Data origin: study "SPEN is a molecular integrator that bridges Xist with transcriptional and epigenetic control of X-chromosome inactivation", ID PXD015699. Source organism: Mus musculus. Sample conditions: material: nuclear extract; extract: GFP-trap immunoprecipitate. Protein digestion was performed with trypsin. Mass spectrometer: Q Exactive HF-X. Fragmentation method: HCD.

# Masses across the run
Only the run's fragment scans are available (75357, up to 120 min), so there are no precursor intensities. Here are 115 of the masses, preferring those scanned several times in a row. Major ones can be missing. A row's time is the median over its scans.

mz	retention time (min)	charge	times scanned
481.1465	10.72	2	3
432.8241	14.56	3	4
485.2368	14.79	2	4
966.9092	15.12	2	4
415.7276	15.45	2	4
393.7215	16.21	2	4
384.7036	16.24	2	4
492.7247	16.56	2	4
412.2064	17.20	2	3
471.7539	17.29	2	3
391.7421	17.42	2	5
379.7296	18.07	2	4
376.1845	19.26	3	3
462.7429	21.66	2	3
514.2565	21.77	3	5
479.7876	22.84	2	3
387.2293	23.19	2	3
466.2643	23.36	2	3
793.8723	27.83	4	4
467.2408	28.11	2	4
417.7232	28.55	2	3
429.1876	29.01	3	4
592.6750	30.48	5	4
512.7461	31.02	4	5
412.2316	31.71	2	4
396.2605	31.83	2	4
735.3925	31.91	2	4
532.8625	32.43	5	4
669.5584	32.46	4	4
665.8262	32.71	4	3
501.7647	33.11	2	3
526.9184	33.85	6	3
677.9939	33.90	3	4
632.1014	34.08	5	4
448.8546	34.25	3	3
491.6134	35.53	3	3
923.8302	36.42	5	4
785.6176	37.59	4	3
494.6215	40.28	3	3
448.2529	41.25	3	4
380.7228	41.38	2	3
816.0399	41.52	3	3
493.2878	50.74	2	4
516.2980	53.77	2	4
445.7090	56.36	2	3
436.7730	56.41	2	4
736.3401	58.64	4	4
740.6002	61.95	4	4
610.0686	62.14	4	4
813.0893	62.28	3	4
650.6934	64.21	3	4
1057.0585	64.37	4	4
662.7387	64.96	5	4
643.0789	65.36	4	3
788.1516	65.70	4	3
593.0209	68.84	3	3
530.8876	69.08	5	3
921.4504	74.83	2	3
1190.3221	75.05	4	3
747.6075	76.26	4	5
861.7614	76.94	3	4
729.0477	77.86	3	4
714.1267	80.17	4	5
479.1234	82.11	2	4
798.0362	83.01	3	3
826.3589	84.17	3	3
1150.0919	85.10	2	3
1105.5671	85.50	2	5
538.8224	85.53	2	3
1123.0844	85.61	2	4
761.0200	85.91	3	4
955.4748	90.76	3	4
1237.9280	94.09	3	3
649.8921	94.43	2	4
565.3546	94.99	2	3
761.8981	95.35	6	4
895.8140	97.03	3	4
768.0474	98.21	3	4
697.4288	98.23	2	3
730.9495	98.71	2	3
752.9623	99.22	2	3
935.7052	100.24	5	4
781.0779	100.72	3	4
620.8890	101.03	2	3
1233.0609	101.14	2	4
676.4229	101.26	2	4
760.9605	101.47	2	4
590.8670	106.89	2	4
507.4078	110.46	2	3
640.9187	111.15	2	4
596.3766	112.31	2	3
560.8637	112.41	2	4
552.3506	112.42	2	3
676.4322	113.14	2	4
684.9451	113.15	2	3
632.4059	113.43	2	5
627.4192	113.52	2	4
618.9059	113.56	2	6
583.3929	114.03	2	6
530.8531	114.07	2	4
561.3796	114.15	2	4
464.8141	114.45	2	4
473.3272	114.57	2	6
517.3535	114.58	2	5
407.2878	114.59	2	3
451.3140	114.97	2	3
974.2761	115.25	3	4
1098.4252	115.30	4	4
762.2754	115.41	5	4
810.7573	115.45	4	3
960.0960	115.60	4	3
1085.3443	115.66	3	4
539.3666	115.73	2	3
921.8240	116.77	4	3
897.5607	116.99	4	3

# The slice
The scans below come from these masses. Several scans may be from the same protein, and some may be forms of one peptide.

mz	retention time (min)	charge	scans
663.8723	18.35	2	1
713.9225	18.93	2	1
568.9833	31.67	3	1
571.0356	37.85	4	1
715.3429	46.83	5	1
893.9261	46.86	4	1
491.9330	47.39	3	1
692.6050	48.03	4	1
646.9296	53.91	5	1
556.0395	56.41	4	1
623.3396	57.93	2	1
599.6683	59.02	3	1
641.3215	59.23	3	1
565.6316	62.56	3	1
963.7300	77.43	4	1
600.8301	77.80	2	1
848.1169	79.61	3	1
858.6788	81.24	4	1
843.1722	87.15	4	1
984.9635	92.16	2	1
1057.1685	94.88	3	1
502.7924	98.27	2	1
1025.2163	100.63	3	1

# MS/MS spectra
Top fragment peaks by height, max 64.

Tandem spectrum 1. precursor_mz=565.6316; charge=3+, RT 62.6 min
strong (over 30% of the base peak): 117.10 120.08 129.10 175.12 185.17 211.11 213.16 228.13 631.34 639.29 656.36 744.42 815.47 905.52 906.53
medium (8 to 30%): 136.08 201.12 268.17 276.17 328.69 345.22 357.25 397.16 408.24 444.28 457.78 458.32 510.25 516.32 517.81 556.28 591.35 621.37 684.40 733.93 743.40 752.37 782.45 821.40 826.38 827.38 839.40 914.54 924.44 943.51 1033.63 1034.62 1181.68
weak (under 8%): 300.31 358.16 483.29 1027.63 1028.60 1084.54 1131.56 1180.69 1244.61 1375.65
Peptide call: HQMLEISLSPDSPLK
Conf.: almost certain, 99%
Runners-up: none
From: NFATC2-interacting protein (Nfatc2ip, O09130)
Peak labels: 129.10 is y1-H2O, 328.69 is y6(2+), 357.25 is y3, 397.16 is b3, 444.28 is y4, 510.25 is b4, 639.29 is b5, 656.36 is y6, 743.40 is y7, 752.37 is b6, 821.40 is b7-H2O, 839.40 is b7, 943.51 is y9
Probable second peptide in the scan: VQVSVFKGQVYILGR, 3+, precursor 565.00. Ions: 175.12 is y1, 228.13 is b2, 345.22 is y3, 621.37 is y5, 905.52 is y8, 1180.69 is y10

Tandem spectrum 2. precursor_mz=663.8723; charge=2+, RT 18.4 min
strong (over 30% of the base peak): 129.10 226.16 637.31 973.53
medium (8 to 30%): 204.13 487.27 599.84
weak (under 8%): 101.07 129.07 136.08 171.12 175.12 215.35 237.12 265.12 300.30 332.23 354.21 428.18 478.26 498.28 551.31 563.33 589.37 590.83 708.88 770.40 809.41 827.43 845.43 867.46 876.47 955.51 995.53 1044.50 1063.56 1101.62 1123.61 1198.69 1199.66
Peptide call: GAPKPGTESGLKGK
Conf.: almost certain, 99%
Runners-up: none
From: Leucine zipper protein 1 (Luzp1, Q8R4U7)
Peak labels: 101.07 is a2, 129.07 is b2, 129.10 is y1-H2O, 204.13 is y2, 332.23 is y3, 354.21 is b4, 478.26 is y10-H2O(2+), 487.27 is y10(2+), 551.31 is y11(2+), 589.37 is y6, 590.83 is b13(2+), 599.84 is y12(2+), 876.47 is y9, 955.51 is y10-H2O, 973.53 is y10, 995.53 is b11, 1101.62 is y11, 1123.61 is b12, 1198.69 is y12

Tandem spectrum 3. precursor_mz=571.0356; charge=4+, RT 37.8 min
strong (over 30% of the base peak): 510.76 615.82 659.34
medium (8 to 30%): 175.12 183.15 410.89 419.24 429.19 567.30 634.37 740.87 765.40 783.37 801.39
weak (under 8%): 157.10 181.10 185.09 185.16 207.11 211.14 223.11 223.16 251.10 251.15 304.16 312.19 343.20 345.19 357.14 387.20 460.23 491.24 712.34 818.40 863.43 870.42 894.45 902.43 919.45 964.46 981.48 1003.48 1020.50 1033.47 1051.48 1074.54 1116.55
Peptide call: [Gln->pyro-Glu]-QSLGSHGVVLEINYSSSIHDR
Conf.: about even, 60%
Runners-up: none
From: MIT domain-containing protein 1 (Mitd1, Q8VDV8), if the peptide is right
Peak labels: 175.12 is y1, 659.34 is b13(2+), 740.87 is b14(2+), 783.37 is y7-H2O, 801.39 is y7, 919.45 is b18-NH3(2+), 964.46 is y8

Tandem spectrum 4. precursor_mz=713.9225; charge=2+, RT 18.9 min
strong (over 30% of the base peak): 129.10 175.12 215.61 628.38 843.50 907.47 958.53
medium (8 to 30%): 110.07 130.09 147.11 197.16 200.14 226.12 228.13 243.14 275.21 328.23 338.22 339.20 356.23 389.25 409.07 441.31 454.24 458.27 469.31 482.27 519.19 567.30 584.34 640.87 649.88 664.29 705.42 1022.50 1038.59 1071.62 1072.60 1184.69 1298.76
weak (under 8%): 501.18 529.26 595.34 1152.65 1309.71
Peptide call: KNILDSKPAANKK
Conf.: almost certain, 99%
Runners-up: none
From: Coronin-1C (Coro1c, Q9WUM4)
Peak labels: 129.10 is y1-H2O, 130.09 is y1-NH3, 147.11 is y1, 200.14 is internal NI-CO, 226.12 is b2-NH3, 228.13 is internal NI, 243.14 is b2, 275.21 is y2, 328.23 is a3, 338.22 is b3-H2O, 339.20 is b3-NH3, 356.23 is b3, 389.25 is y3, 441.31 is a4, 469.31 is b4, 482.27 is internal PAANK, 567.30 is b5-NH3, 584.34 is b5, 628.38 is y6, 640.87 is b12(2+), 649.88 is y12(2+), 705.42 is precursor-NH3(2+), 843.50 is y8, 958.53 is y9, 1038.59 is b10, 1071.62 is y10, 1152.65 is b11, 1184.69 is y11, 1298.76 is y12

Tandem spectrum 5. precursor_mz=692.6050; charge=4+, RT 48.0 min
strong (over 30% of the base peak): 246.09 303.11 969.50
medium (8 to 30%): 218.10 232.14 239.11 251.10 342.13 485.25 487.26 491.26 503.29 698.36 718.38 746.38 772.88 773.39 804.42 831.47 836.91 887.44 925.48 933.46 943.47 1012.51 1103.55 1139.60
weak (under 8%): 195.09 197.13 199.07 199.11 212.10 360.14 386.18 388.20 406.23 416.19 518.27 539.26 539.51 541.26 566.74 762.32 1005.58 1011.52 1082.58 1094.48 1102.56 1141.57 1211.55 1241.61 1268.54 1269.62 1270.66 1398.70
Peptide call: RTASAPNLAETEKETAEHLNLAGTSR
Conf.: highly likely, 90%
Runners-up: none
From: Liprin-beta-1 (Ppfibp1, Q8C8U0)
Peak labels: 406.23 is b8(2+), 487.26 is b5, 491.26 is y5, 698.36 is b7, 718.38 is y7, 831.47 is y8, 943.47 is y17(2+), 1011.52 is b10, 1241.61 is b12, 1398.70 is y13

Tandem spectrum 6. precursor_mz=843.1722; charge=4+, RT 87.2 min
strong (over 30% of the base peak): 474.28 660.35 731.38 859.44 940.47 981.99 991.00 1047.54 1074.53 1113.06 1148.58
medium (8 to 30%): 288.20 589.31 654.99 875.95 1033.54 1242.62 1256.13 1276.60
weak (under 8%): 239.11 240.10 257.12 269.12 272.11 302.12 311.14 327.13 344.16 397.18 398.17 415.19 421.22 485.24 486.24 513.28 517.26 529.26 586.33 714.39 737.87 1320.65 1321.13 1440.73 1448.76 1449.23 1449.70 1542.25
Peptide call: INERPPYYLGRDYLETLMASQQAADWIR
Conf.: almost certain, 99%
Runners-up: none
From: tRNA-dihydrouridine(47) synthase [NAD(P)(+)]-like (Dus3l, Q91XI1)
Peak labels: 257.12 is internal QQ, 288.20 is y2, 302.12 is internal DW, 344.16 is internal SQQ, 415.19 is internal ASQQ, 421.22 is y7-H2O(2+), 474.28 is y3, 485.24 is y8-H2O(2+), 486.24 is internal ADWI, 513.28 is b4, 529.26 is y9-NH3(2+), 589.31 is y4, 660.35 is y5, 731.38 is y6, 737.87 is b12(2+), 859.44 is y7, 875.95 is b14(2+), 940.47 is b15(2+), 981.99 is b16-H2O(2+), 991.00 is b16(2+), 1047.54 is b17(2+), 1074.53 is y9, 1113.06 is b18(2+), 1148.58 is b19(2+), 1256.13 is b21(2+), 1276.60 is y11

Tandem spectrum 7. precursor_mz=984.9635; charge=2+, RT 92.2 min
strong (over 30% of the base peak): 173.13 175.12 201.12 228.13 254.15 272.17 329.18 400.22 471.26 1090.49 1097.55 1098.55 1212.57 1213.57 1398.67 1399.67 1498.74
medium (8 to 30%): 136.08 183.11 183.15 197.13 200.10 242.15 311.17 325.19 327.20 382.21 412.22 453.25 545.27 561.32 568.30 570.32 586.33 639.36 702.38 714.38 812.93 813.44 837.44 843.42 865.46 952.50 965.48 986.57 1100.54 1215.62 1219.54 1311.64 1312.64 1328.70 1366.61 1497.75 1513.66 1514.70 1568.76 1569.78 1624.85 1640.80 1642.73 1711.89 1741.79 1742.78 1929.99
Peptide call: VQVEFFEPFWDSGEPR
Conf.: almost certain, 99%
Runners-up: none
From: Nuclear exosome regulator NRDE2 (Nrde2, Q80XC6)
Peak labels: 175.12 is y1, 228.13 is b2, 327.20 is b3, 545.27 is y5, 1090.49 is y9, 1219.54 is y10, 1366.61 is y11, 1513.66 is y12, 1642.73 is y13, 1741.79 is y14, 1742.78 is y14 M+1
Probable second peptide in the scan: SIQAAVSVDPFYEMLAAR, 2+, precursor 984.50. Ions: 201.12 is b2, 329.18 is b3, 400.22 is b4, 471.26 is b5, 561.32 is y5, 1097.55 is y9, 1212.57 is y10, 1311.64 is y11, 1398.67 is y12, 1497.75 is y13

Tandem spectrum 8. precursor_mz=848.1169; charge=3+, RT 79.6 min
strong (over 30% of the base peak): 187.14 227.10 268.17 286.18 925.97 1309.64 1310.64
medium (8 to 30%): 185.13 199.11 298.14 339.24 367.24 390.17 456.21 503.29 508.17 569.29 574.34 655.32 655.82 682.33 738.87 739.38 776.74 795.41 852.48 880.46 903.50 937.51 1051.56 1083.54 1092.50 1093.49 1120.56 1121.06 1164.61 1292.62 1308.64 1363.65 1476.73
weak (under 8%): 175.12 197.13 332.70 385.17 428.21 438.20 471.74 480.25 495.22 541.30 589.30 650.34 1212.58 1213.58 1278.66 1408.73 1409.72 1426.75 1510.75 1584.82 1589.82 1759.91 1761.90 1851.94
Peptide call: TIPEASALGLILADSDEASGKGSLAR
Conf.: highly likely, 90%
Runners-up: none
From: PAN2-PAN3 deadenylation complex catalytic subunit Pan2 (Pan2, Q8BGF7)
Peak labels: 175.12 is y1, 187.14 is a2, 197.13 is b2-H2O, 298.14 is internal PEA, 385.17 is internal PEAS, 456.21 is internal PEASA, 503.29 is y5, 569.29 is internal PEASAL, 589.30 is y12(2+), 682.33 is y14(2+), 738.87 is y15(2+), 776.74 is y24(3+), 795.41 is y16(2+), 880.46 is y18(2+), 1051.56 is y22(2+), 1164.61 is y24(2+), 1292.62 is y13, 1363.65 is y14, 1476.73 is y15, 1589.82 is y16, 1759.91 is y18

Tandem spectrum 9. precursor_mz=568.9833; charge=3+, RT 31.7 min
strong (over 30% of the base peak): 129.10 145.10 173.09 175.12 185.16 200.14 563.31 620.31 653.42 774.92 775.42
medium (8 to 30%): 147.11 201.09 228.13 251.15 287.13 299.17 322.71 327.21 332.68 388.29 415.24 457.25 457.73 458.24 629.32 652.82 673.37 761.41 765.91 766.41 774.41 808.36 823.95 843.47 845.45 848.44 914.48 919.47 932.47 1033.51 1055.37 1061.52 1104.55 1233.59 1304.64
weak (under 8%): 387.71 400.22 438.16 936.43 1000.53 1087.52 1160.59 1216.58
Peptide call: RTQSSLTASEVLTRR
Conf.: almost certain, 99%
Runners-up: none
From: Leucine zipper protein 1 (Luzp1, Q8R4U7)
Peak labels: 175.12 is y1, 322.71 is y5(2+), 387.71 is b7(2+), 415.24 is y3-NH3, 457.73 is b9-H2O(2+), 563.31 is precursor-NH3(3+), 673.37 is b6, 765.91 is b14(2+), 766.41 is y14-NH3(2+), 774.41 is b7, 774.92 is y14(2+), 775.42 is y14(2+) M+1, 843.47 is y7-NH3, 845.45 is b8, 932.47 is b9, 1061.52 is b10, 1160.59 is b11
Probable second peptide in the scan: TANLAEANASEEDKIK, 3+, precursor 568.62. Ions: 147.11 is y1, 173.09 is b2, 287.13 is b3, 388.29 is y3, 400.22 is b4, 761.41 is y6, 848.44 is y7, 919.47 is y8, 1033.51 is y9, 1104.55 is y10, 1233.59 is y11, 1304.64 is y12

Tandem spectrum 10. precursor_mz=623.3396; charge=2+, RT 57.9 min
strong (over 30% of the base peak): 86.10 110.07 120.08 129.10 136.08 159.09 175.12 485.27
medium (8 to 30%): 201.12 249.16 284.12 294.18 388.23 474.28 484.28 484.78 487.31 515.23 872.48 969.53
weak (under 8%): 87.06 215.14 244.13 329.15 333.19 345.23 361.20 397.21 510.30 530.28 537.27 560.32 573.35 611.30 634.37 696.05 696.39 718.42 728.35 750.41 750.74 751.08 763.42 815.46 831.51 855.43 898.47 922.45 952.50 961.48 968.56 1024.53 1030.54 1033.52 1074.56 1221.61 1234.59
Peptide call: LYPGNQVLWR
Conf.: almost certain, 99%
Runners-up: none
From: Nuclear exosome regulator NRDE2 (Nrde2, Q80XC6)
Peak labels: 86.10 is L/I immonium, 87.06 is N immonium, 136.08 is Y immonium, 159.09 is W immonium, 175.12 is y1, 249.16 is a2, 361.20 is y2, 474.28 is y3, 485.27 is y8(2+), 573.35 is y4, 815.46 is y6, 872.48 is y7, 952.50 is y8-NH3, 969.53 is y8

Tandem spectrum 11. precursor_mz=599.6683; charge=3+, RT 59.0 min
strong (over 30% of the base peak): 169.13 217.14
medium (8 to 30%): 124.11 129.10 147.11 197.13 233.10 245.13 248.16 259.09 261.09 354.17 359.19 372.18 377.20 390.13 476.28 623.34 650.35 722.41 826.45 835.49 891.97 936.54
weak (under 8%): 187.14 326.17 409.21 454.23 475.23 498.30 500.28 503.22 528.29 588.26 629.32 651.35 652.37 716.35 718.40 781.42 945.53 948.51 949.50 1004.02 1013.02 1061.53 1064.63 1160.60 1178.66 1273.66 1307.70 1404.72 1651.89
Peptide call: RLLDPGEAPVVPVYSGK
Conf.: highly likely, 90%
Runners-up: none
From: NFATC2-interacting protein (Nfatc2ip, O09130)
Peak labels: 129.10 is y1-H2O, 147.11 is y1, 454.23 is y4, 498.30 is b4, 500.28 is y10-NH3(2+), 650.35 is y6, 652.37 is b6, 781.42 is b7, 945.53 is y9, 949.50 is b9
Probable second peptide in the scan: LMEEIMSEKENKTIVFVETK, 4+, precursor 600.31. Ions: 245.13 is b2, 248.16 is y2, 377.20 is y3, 503.22 is b4, 623.34 is y5, 722.41 is y6, 835.49 is y7, 936.54 is y8, 1064.63 is y9, 1651.89 is y14

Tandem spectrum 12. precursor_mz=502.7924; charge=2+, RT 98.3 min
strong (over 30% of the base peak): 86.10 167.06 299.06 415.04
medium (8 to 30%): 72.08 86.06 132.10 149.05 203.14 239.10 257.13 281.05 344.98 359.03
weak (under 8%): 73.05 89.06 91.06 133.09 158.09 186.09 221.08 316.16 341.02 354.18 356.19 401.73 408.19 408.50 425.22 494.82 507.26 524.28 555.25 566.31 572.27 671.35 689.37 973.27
Peptide call: NAAVFSVLAL
Conf.: almost certain, 99%
Runners-up: none
From: PAN2-PAN3 deadenylation complex catalytic subunit Pan2 (Pan2, Q8BGF7)
Peak labels: 72.08 is V immonium, 86.10 is L/I immonium, 132.10 is y1, 158.09 is a2, 186.09 is b2, 203.14 is y2, 257.13 is b3, 356.19 is b4, 671.35 is b7-H2O, 689.37 is b7

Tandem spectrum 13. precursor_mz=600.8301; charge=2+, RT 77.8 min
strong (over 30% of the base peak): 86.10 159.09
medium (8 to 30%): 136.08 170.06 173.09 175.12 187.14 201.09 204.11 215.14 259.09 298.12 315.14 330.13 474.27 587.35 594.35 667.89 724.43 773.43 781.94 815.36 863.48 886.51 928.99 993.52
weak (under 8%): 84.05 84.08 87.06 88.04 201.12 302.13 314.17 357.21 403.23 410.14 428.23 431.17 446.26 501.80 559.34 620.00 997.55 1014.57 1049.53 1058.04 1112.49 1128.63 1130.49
Peptide call: WQIWLAVER
Conf.: almost certain, 99%
Runners-up: none
From: Nuclear exosome regulator NRDE2 (Nrde2, Q80XC6)
Peak labels: 84.05 is E-H2O immonium, 86.10 is L/I immonium, 159.09 is W immonium, 175.12 is y1, 298.12 is b2-NH3, 315.14 is b2, 403.23 is y3, 428.23 is b3, 474.27 is y4, 587.35 is y5, 773.43 is y6, 886.51 is y7, 997.55 is y8-NH3, 1014.57 is y8

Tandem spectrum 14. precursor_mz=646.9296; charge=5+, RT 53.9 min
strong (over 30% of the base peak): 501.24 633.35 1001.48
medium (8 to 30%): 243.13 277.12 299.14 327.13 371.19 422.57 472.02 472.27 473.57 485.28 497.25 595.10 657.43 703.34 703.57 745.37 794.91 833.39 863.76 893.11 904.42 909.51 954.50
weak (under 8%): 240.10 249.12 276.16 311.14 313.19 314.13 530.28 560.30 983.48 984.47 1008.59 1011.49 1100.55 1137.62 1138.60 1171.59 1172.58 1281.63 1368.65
Peptide call: LEQALSPEVLELRNESGGHAVPAGSETHFR
Conf.: highly likely, 90%
Runners-up: none
From: BolA-like protein 1 (Bola1, Q9D8S9)
Peak labels: 243.13 is b2, 313.19 is internal QAL, 314.13 is internal SPE, 371.19 is b3, 501.24 is y9(2+), 560.30 is y4, 703.34 is y14-NH3(2+), 833.39 is y7, 863.76 is y24(3+), 904.42 is y8, 983.48 is y9-H2O, 984.47 is y9-NH3, 1001.48 is y9, 1011.49 is y19(2+), 1100.55 is y10, 1171.59 is y11

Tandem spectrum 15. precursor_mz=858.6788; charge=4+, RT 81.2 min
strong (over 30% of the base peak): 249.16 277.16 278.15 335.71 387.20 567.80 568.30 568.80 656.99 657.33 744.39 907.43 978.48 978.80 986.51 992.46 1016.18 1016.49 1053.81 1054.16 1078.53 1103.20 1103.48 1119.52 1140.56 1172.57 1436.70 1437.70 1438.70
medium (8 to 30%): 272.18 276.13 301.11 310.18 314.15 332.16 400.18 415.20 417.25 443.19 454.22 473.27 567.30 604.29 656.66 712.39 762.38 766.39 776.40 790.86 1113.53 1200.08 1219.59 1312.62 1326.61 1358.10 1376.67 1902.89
Peptide call: SIWLEDIHDLTDVFRTDKKPDPANWEYK
Conf.: about even, 60%
Runners-up: none
From: Nuclear exosome regulator NRDE2 (Nrde2, Q80XC6), if the peptide is right
Peak labels: 310.18 is y2, 387.20 is b3, 454.22 is y7(2+), 907.43 is y7, 1119.52 is y9, 1219.59 is y20(2+), 1438.70 is b12

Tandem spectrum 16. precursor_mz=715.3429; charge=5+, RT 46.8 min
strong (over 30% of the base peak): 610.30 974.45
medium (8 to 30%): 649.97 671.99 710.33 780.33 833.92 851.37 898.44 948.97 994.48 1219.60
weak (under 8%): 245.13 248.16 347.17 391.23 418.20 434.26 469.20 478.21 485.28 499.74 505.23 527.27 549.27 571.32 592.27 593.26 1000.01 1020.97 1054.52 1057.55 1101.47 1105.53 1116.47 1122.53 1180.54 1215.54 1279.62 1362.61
Peptide call: LKESDHEFDNFSQVTESPTGREEEPLHTVSK
Conf.: highly likely, 90%
Runners-up: none
From: PAN2-PAN3 deadenylation complex catalytic subunit Pan2 (Pan2, Q8BGF7)
Peak labels: 347.17 is b6-NH3(2+), 391.23 is y7(2+), 434.26 is y4, 527.27 is y14(3+), 571.32 is y5, 780.33 is b13-H2O(2+), 833.92 is y15(2+), 898.44 is y16(2+), 948.97 is y17(2+), 1101.47 is b9, 1116.47 is b20-NH3(2+), 1215.54 is b10, 1362.61 is b11

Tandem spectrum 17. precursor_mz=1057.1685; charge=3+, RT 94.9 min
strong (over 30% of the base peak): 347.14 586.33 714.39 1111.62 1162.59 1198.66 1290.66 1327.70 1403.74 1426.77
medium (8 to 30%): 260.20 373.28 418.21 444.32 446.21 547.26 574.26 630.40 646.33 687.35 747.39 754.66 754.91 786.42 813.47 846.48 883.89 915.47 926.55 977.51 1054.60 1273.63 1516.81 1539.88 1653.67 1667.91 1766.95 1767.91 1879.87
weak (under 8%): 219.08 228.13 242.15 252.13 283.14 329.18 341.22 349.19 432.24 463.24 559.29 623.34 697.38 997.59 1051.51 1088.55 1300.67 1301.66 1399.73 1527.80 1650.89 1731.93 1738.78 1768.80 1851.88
Peptide call: RFGADVTCGE[Dehydrated]M[Oxidation]AVCTNLLQGQMSEWALLK
Conf.: about even, 60%
Runners-up: RFGADVTCGEM[Oxidation]AVCT[Dehydrated]NLLQGQMSEWALLK, less likely, 20%
Localization is not certain.
From: tRNA-dihydrouridine(47) synthase [NAD(P)(+)]-like (Dus3l, Q91XI1), if the peptide is right
Peak labels, assuming the first: 260.20 is y2, 329.18 is internal TNL, 341.22 is internal NLL, 347.14 is internal QMS, 373.28 is y3, 432.24 is b4, 444.32 is y4, 547.26 is b5, 630.40 is y5, 646.33 is b6, 747.39 is b7, 846.48 is y7, 883.89 is b17(2+), 977.51 is y8, 1051.51 is precursor-NH3(3+), 1088.55 is y9-NH3, 1162.59 is y10, 1273.63 is y11-NH3, 1290.66 is y11, 1403.74 is y12, 1516.81 is y13, 1653.67 is b16, 1731.93 is y15, 1879.87 is b18

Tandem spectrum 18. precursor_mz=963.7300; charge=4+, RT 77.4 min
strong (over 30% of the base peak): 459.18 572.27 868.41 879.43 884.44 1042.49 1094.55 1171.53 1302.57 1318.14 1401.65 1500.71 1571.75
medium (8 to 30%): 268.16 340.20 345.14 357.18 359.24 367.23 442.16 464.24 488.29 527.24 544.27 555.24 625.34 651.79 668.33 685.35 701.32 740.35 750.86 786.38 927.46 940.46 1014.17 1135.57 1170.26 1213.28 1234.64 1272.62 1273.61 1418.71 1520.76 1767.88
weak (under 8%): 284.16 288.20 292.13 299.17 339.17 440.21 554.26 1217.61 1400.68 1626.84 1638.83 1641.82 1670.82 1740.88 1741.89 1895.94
Peptide call: SQENILQGFSLPNKEGVDQPVAVVMEDSSQHEALR
Conf.: almost certain, 99%
Runners-up: none
From: Leucine zipper protein 1 (Luzp1, Q8R4U7)
Peak labels: 268.16 is internal PVA, 288.20 is y2, 292.13 is internal GFS, 299.17 is internal LQG, 339.17 is internal ENI-H2O, 340.20 is internal PNK, 345.14 is b3, 357.18 is internal ENI, 359.24 is y3, 367.23 is internal PVAV, 440.21 is internal VDQP, 442.16 is b4-NH3, 459.18 is b4, 464.24 is y8(2+), 488.29 is y4, 544.27 is a5, 554.26 is b5-H2O, 555.24 is b5-NH3, 572.27 is b5, 625.34 is y5, 651.79 is y11(2+), 668.33 is b6-NH3, 685.35 is b6, 701.32 is y12(2+), 750.86 is y13(2+), 786.38 is y14(2+), 884.44 is y16(2+), 927.46 is y8, 1042.49 is y9, 1171.53 is y10, 1217.61 is b11, 1302.57 is y11, 1318.14 is y24(2+), 1401.65 is y12, 1500.71 is y13, 1571.75 is y14, 1670.82 is y15, 1767.88 is y16, 1895.94 is y17

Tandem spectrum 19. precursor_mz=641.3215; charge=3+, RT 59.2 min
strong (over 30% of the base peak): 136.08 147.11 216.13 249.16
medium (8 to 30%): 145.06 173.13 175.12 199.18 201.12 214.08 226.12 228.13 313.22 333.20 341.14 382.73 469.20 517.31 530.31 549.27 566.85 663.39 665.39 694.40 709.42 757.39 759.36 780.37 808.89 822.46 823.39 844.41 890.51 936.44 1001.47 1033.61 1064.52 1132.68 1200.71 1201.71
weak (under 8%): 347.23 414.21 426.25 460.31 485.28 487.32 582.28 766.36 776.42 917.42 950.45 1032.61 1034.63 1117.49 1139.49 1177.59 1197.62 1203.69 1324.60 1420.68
Peptide call: YLPQDQLQDYQHFVK
Conf.: almost certain, 99%
Runners-up: none
From: Protein Shroom4 (Shroom4, Q1W617)
Peak labels: 136.08 is Y immonium, 147.11 is y1, 249.16 is a2, 341.14 is internal PQD, 469.20 is internal PQDQ, 530.31 is y4, 549.27 is y13(3+), 582.28 is internal PQDQL, 766.36 is y12-NH3(2+), 823.39 is y13(2+), 936.44 is y7, 1064.52 is y8, 1177.59 is y9, 1420.68 is y11

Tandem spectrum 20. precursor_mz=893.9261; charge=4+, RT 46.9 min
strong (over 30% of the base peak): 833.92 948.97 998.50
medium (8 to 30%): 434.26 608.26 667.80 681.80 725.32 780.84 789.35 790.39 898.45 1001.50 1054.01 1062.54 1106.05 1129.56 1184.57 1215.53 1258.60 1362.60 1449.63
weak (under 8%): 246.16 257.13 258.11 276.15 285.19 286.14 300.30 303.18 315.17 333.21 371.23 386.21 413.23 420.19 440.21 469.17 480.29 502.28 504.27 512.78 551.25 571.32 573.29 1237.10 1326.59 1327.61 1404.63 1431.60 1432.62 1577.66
Same neutral mass as scan 16, at another charge and at about the same time. Shared peaks include that scan's b10, b11, y4, y5, y15(2+), y16(2+) and y17(2+).
Peptide call: LKESDHEFDNFSQVTESPTGREEEPLHTVSK
Conf.: almost certain, 99%
Runners-up: none
From: PAN2-PAN3 deadenylation complex catalytic subunit Pan2 (Pan2, Q8BGF7)
Peak labels: 315.17 is internal SQV, 333.21 is y3, 371.23 is b3, 420.19 is b7(2+), 434.26 is y4, 469.17 is internal ESDH, 551.25 is b9(2+), 571.32 is y5, 573.29 is b5, 608.26 is b10(2+), 681.80 is b11(2+), 725.32 is b12(2+), 780.84 is b13-NH3(2+), 789.35 is b13(2+), 833.92 is y15(2+), 898.45 is y16(2+), 948.97 is y17(2+), 998.50 is y18(2+), 1062.54 is y19(2+), 1106.05 is y20(2+), 1215.53 is b10, 1362.60 is b11, 1449.63 is b12

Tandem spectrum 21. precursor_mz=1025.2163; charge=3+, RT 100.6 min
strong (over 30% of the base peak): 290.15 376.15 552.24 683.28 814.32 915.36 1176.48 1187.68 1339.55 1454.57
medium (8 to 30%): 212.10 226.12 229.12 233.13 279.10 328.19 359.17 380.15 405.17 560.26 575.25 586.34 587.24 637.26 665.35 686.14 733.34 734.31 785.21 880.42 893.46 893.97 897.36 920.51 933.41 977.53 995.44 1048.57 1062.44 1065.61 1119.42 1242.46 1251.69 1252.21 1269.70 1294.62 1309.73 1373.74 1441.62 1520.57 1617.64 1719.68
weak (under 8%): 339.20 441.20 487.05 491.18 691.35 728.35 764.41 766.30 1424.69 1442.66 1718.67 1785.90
Peptide call: DLVEDQPFPGLLRTENLGLEELAHVLR
Conf.: about even, 60%
Runners-up: none
From: Mitochondrial mRNA pseudouridine synthase Rpusd3 (Rpusd3, Q14AI6), if the peptide is right
Peak labels: 229.12 is b2, 328.19 is b3, 683.28 is b6-NH3, 1065.61 is y19(2+), 1187.68 is y21(2+), 1251.69 is y22(2+), 1373.74 is y24(2+)

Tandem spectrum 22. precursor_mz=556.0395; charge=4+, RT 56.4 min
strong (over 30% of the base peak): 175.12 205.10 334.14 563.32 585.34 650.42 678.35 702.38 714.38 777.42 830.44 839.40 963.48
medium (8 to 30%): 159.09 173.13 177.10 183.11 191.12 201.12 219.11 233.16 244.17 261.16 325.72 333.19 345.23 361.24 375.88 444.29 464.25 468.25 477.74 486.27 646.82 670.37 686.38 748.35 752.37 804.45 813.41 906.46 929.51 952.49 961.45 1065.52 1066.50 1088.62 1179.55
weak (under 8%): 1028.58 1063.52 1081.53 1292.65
Peptide call: FAGAHLGPEGQNLVQEEVVAR
Conf.: highly likely, 90%
Runners-up: none
From: tRNA-dihydrouridine(47) synthase [NAD(P)(+)]-like (Dus3l, Q91XI1)
Peak labels: 175.12 is y1, 191.12 is a2, 219.11 is b2, 345.23 is y3, 444.29 is y4, 646.82 is b13(2+), 702.38 is y6, 813.41 is y7-NH3, 830.44 is y7, 929.51 is y8, 1065.52 is b11, 1179.55 is b12, 1292.65 is b13

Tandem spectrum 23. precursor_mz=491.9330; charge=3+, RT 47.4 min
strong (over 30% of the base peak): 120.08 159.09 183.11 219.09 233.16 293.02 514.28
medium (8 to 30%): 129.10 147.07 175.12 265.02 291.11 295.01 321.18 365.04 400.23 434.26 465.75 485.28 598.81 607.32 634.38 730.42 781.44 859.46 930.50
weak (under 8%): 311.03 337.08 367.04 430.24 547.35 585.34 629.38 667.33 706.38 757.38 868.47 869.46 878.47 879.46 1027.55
Peptide call: FLWPAETTKPQR
Conf.: almost certain, 99%
Runners-up: none
From: Mitochondrial mRNA pseudouridine synthase Rpusd3 (Rpusd3, Q14AI6)
Peak labels: 120.08 is F immonium, 159.09 is W immonium, 175.12 is y1, 233.16 is a2, 400.23 is y3, 430.24 is y7(2+), 465.75 is y8(2+), 514.28 is y9(2+), 598.81 is y10-NH3(2+), 607.32 is y10(2+), 629.38 is y5, 730.42 is y6, 859.46 is y7, 930.50 is y8, 1027.55 is y9
Probable second peptide in the scan: NSFSILSSK, 2+, precursor 491.76. Ions: 321.18 is y3, 434.26 is y4, 547.35 is y5, 634.38 is y6, 781.44 is y7, 868.47 is y8

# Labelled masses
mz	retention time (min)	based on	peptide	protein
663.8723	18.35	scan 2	GAPKPGTESGLKGK	Luzp1
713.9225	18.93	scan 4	KNILDSKPAANKK	Coro1c
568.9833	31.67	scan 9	RTQSSLTASEVLTRR	Luzp1
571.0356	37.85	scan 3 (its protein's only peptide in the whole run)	[Gln->pyro-Glu]-QSLGSHGVVLEINYSSSIHDR (uncertain)	Mitd1, if the peptide is right (rests on one peptide)
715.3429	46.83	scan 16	LKESDHEFDNFSQVTESPTGREEEPLHTVSK	Pan2
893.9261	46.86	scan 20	LKESDHEFDNFSQVTESPTGREEEPLHTVSK	Pan2
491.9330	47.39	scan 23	FLWPAETTKPQR	Rpusd3
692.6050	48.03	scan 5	RTASAPNLAETEKETAEHLNLAGTSR	Ppfibp1
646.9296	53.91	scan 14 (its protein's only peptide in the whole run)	LEQALSPEVLELRNESGGHAVPAGSETHFR	Bola1 (rests on one peptide)
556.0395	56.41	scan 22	FAGAHLGPEGQNLVQEEVVAR	Dus3l
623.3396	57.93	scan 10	LYPGNQVLWR	Nrde2
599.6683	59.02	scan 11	RLLDPGEAPVVPVYSGK	Nfatc2ip
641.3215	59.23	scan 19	YLPQDQLQDYQHFVK	Shroom4
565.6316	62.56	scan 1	HQMLEISLSPDSPLK	Nfatc2ip
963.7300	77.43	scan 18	SQENILQGFSLPNKEGVDQPVAVVMEDSSQHEALR	Luzp1
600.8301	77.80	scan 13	WQIWLAVER	Nrde2
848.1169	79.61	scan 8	TIPEASALGLILADSDEASGKGSLAR	Pan2
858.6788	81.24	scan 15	SIWLEDIHDLTDVFRTDKKPDPANWEYK (uncertain)	Nrde2, if the peptide is right
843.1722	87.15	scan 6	INERPPYYLGRDYLETLMASQQAADWIR	Dus3l
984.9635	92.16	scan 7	VQVEFFEPFWDSGEPR	Nrde2
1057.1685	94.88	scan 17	RFGADVTCGE[Dehydrated]M[Oxidation]AVCTNLLQGQMSEWALLK (uncertain)	Dus3l, if the peptide is right
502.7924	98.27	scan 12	NAAVFSVLAL	Pan2
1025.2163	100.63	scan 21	DLVEDQPFPGLLRTENLGLEELAHVLR (uncertain)	Rpusd3, if the peptide is right

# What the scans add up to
- Scans 1 and 11: 2 peptides of NFATC2-interacting protein (Nfatc2ip, O09130). These scans cover residues 104-120 and 351-365 of its 412 residues.
- Scans 2, 9 and 18: 3 peptides of Leucine zipper protein 1 (Luzp1, Q8R4U7). These scans cover residues 491-504, 612-646 and 985-999 of its 1068 residues.
- Scans 6 and 22: 2 peptides of tRNA-dihydrouridine(47) synthase [NAD(P)(+)]-like (Dus3l, Q91XI1). These scans cover residues 168-188 and 585-612 of its 637 residues. Scan 17 may belong here too.
- Scans 7, 10 and 13: 3 peptides of Nuclear exosome regulator NRDE2 (Nrde2, Q80XC6). These scans cover residues 523-538, 586-594 and 1001-1010 of its 1172 residues. Scan 15 may belong here too.
- Scans 8, 12, 16 and 20: 3 peptides of PAN2-PAN3 deadenylation complex catalytic subunit Pan2 (Pan2, Q8BGF7). These scans cover residues 458-488, 585-610 and 1191-1200 of its 1200 residues.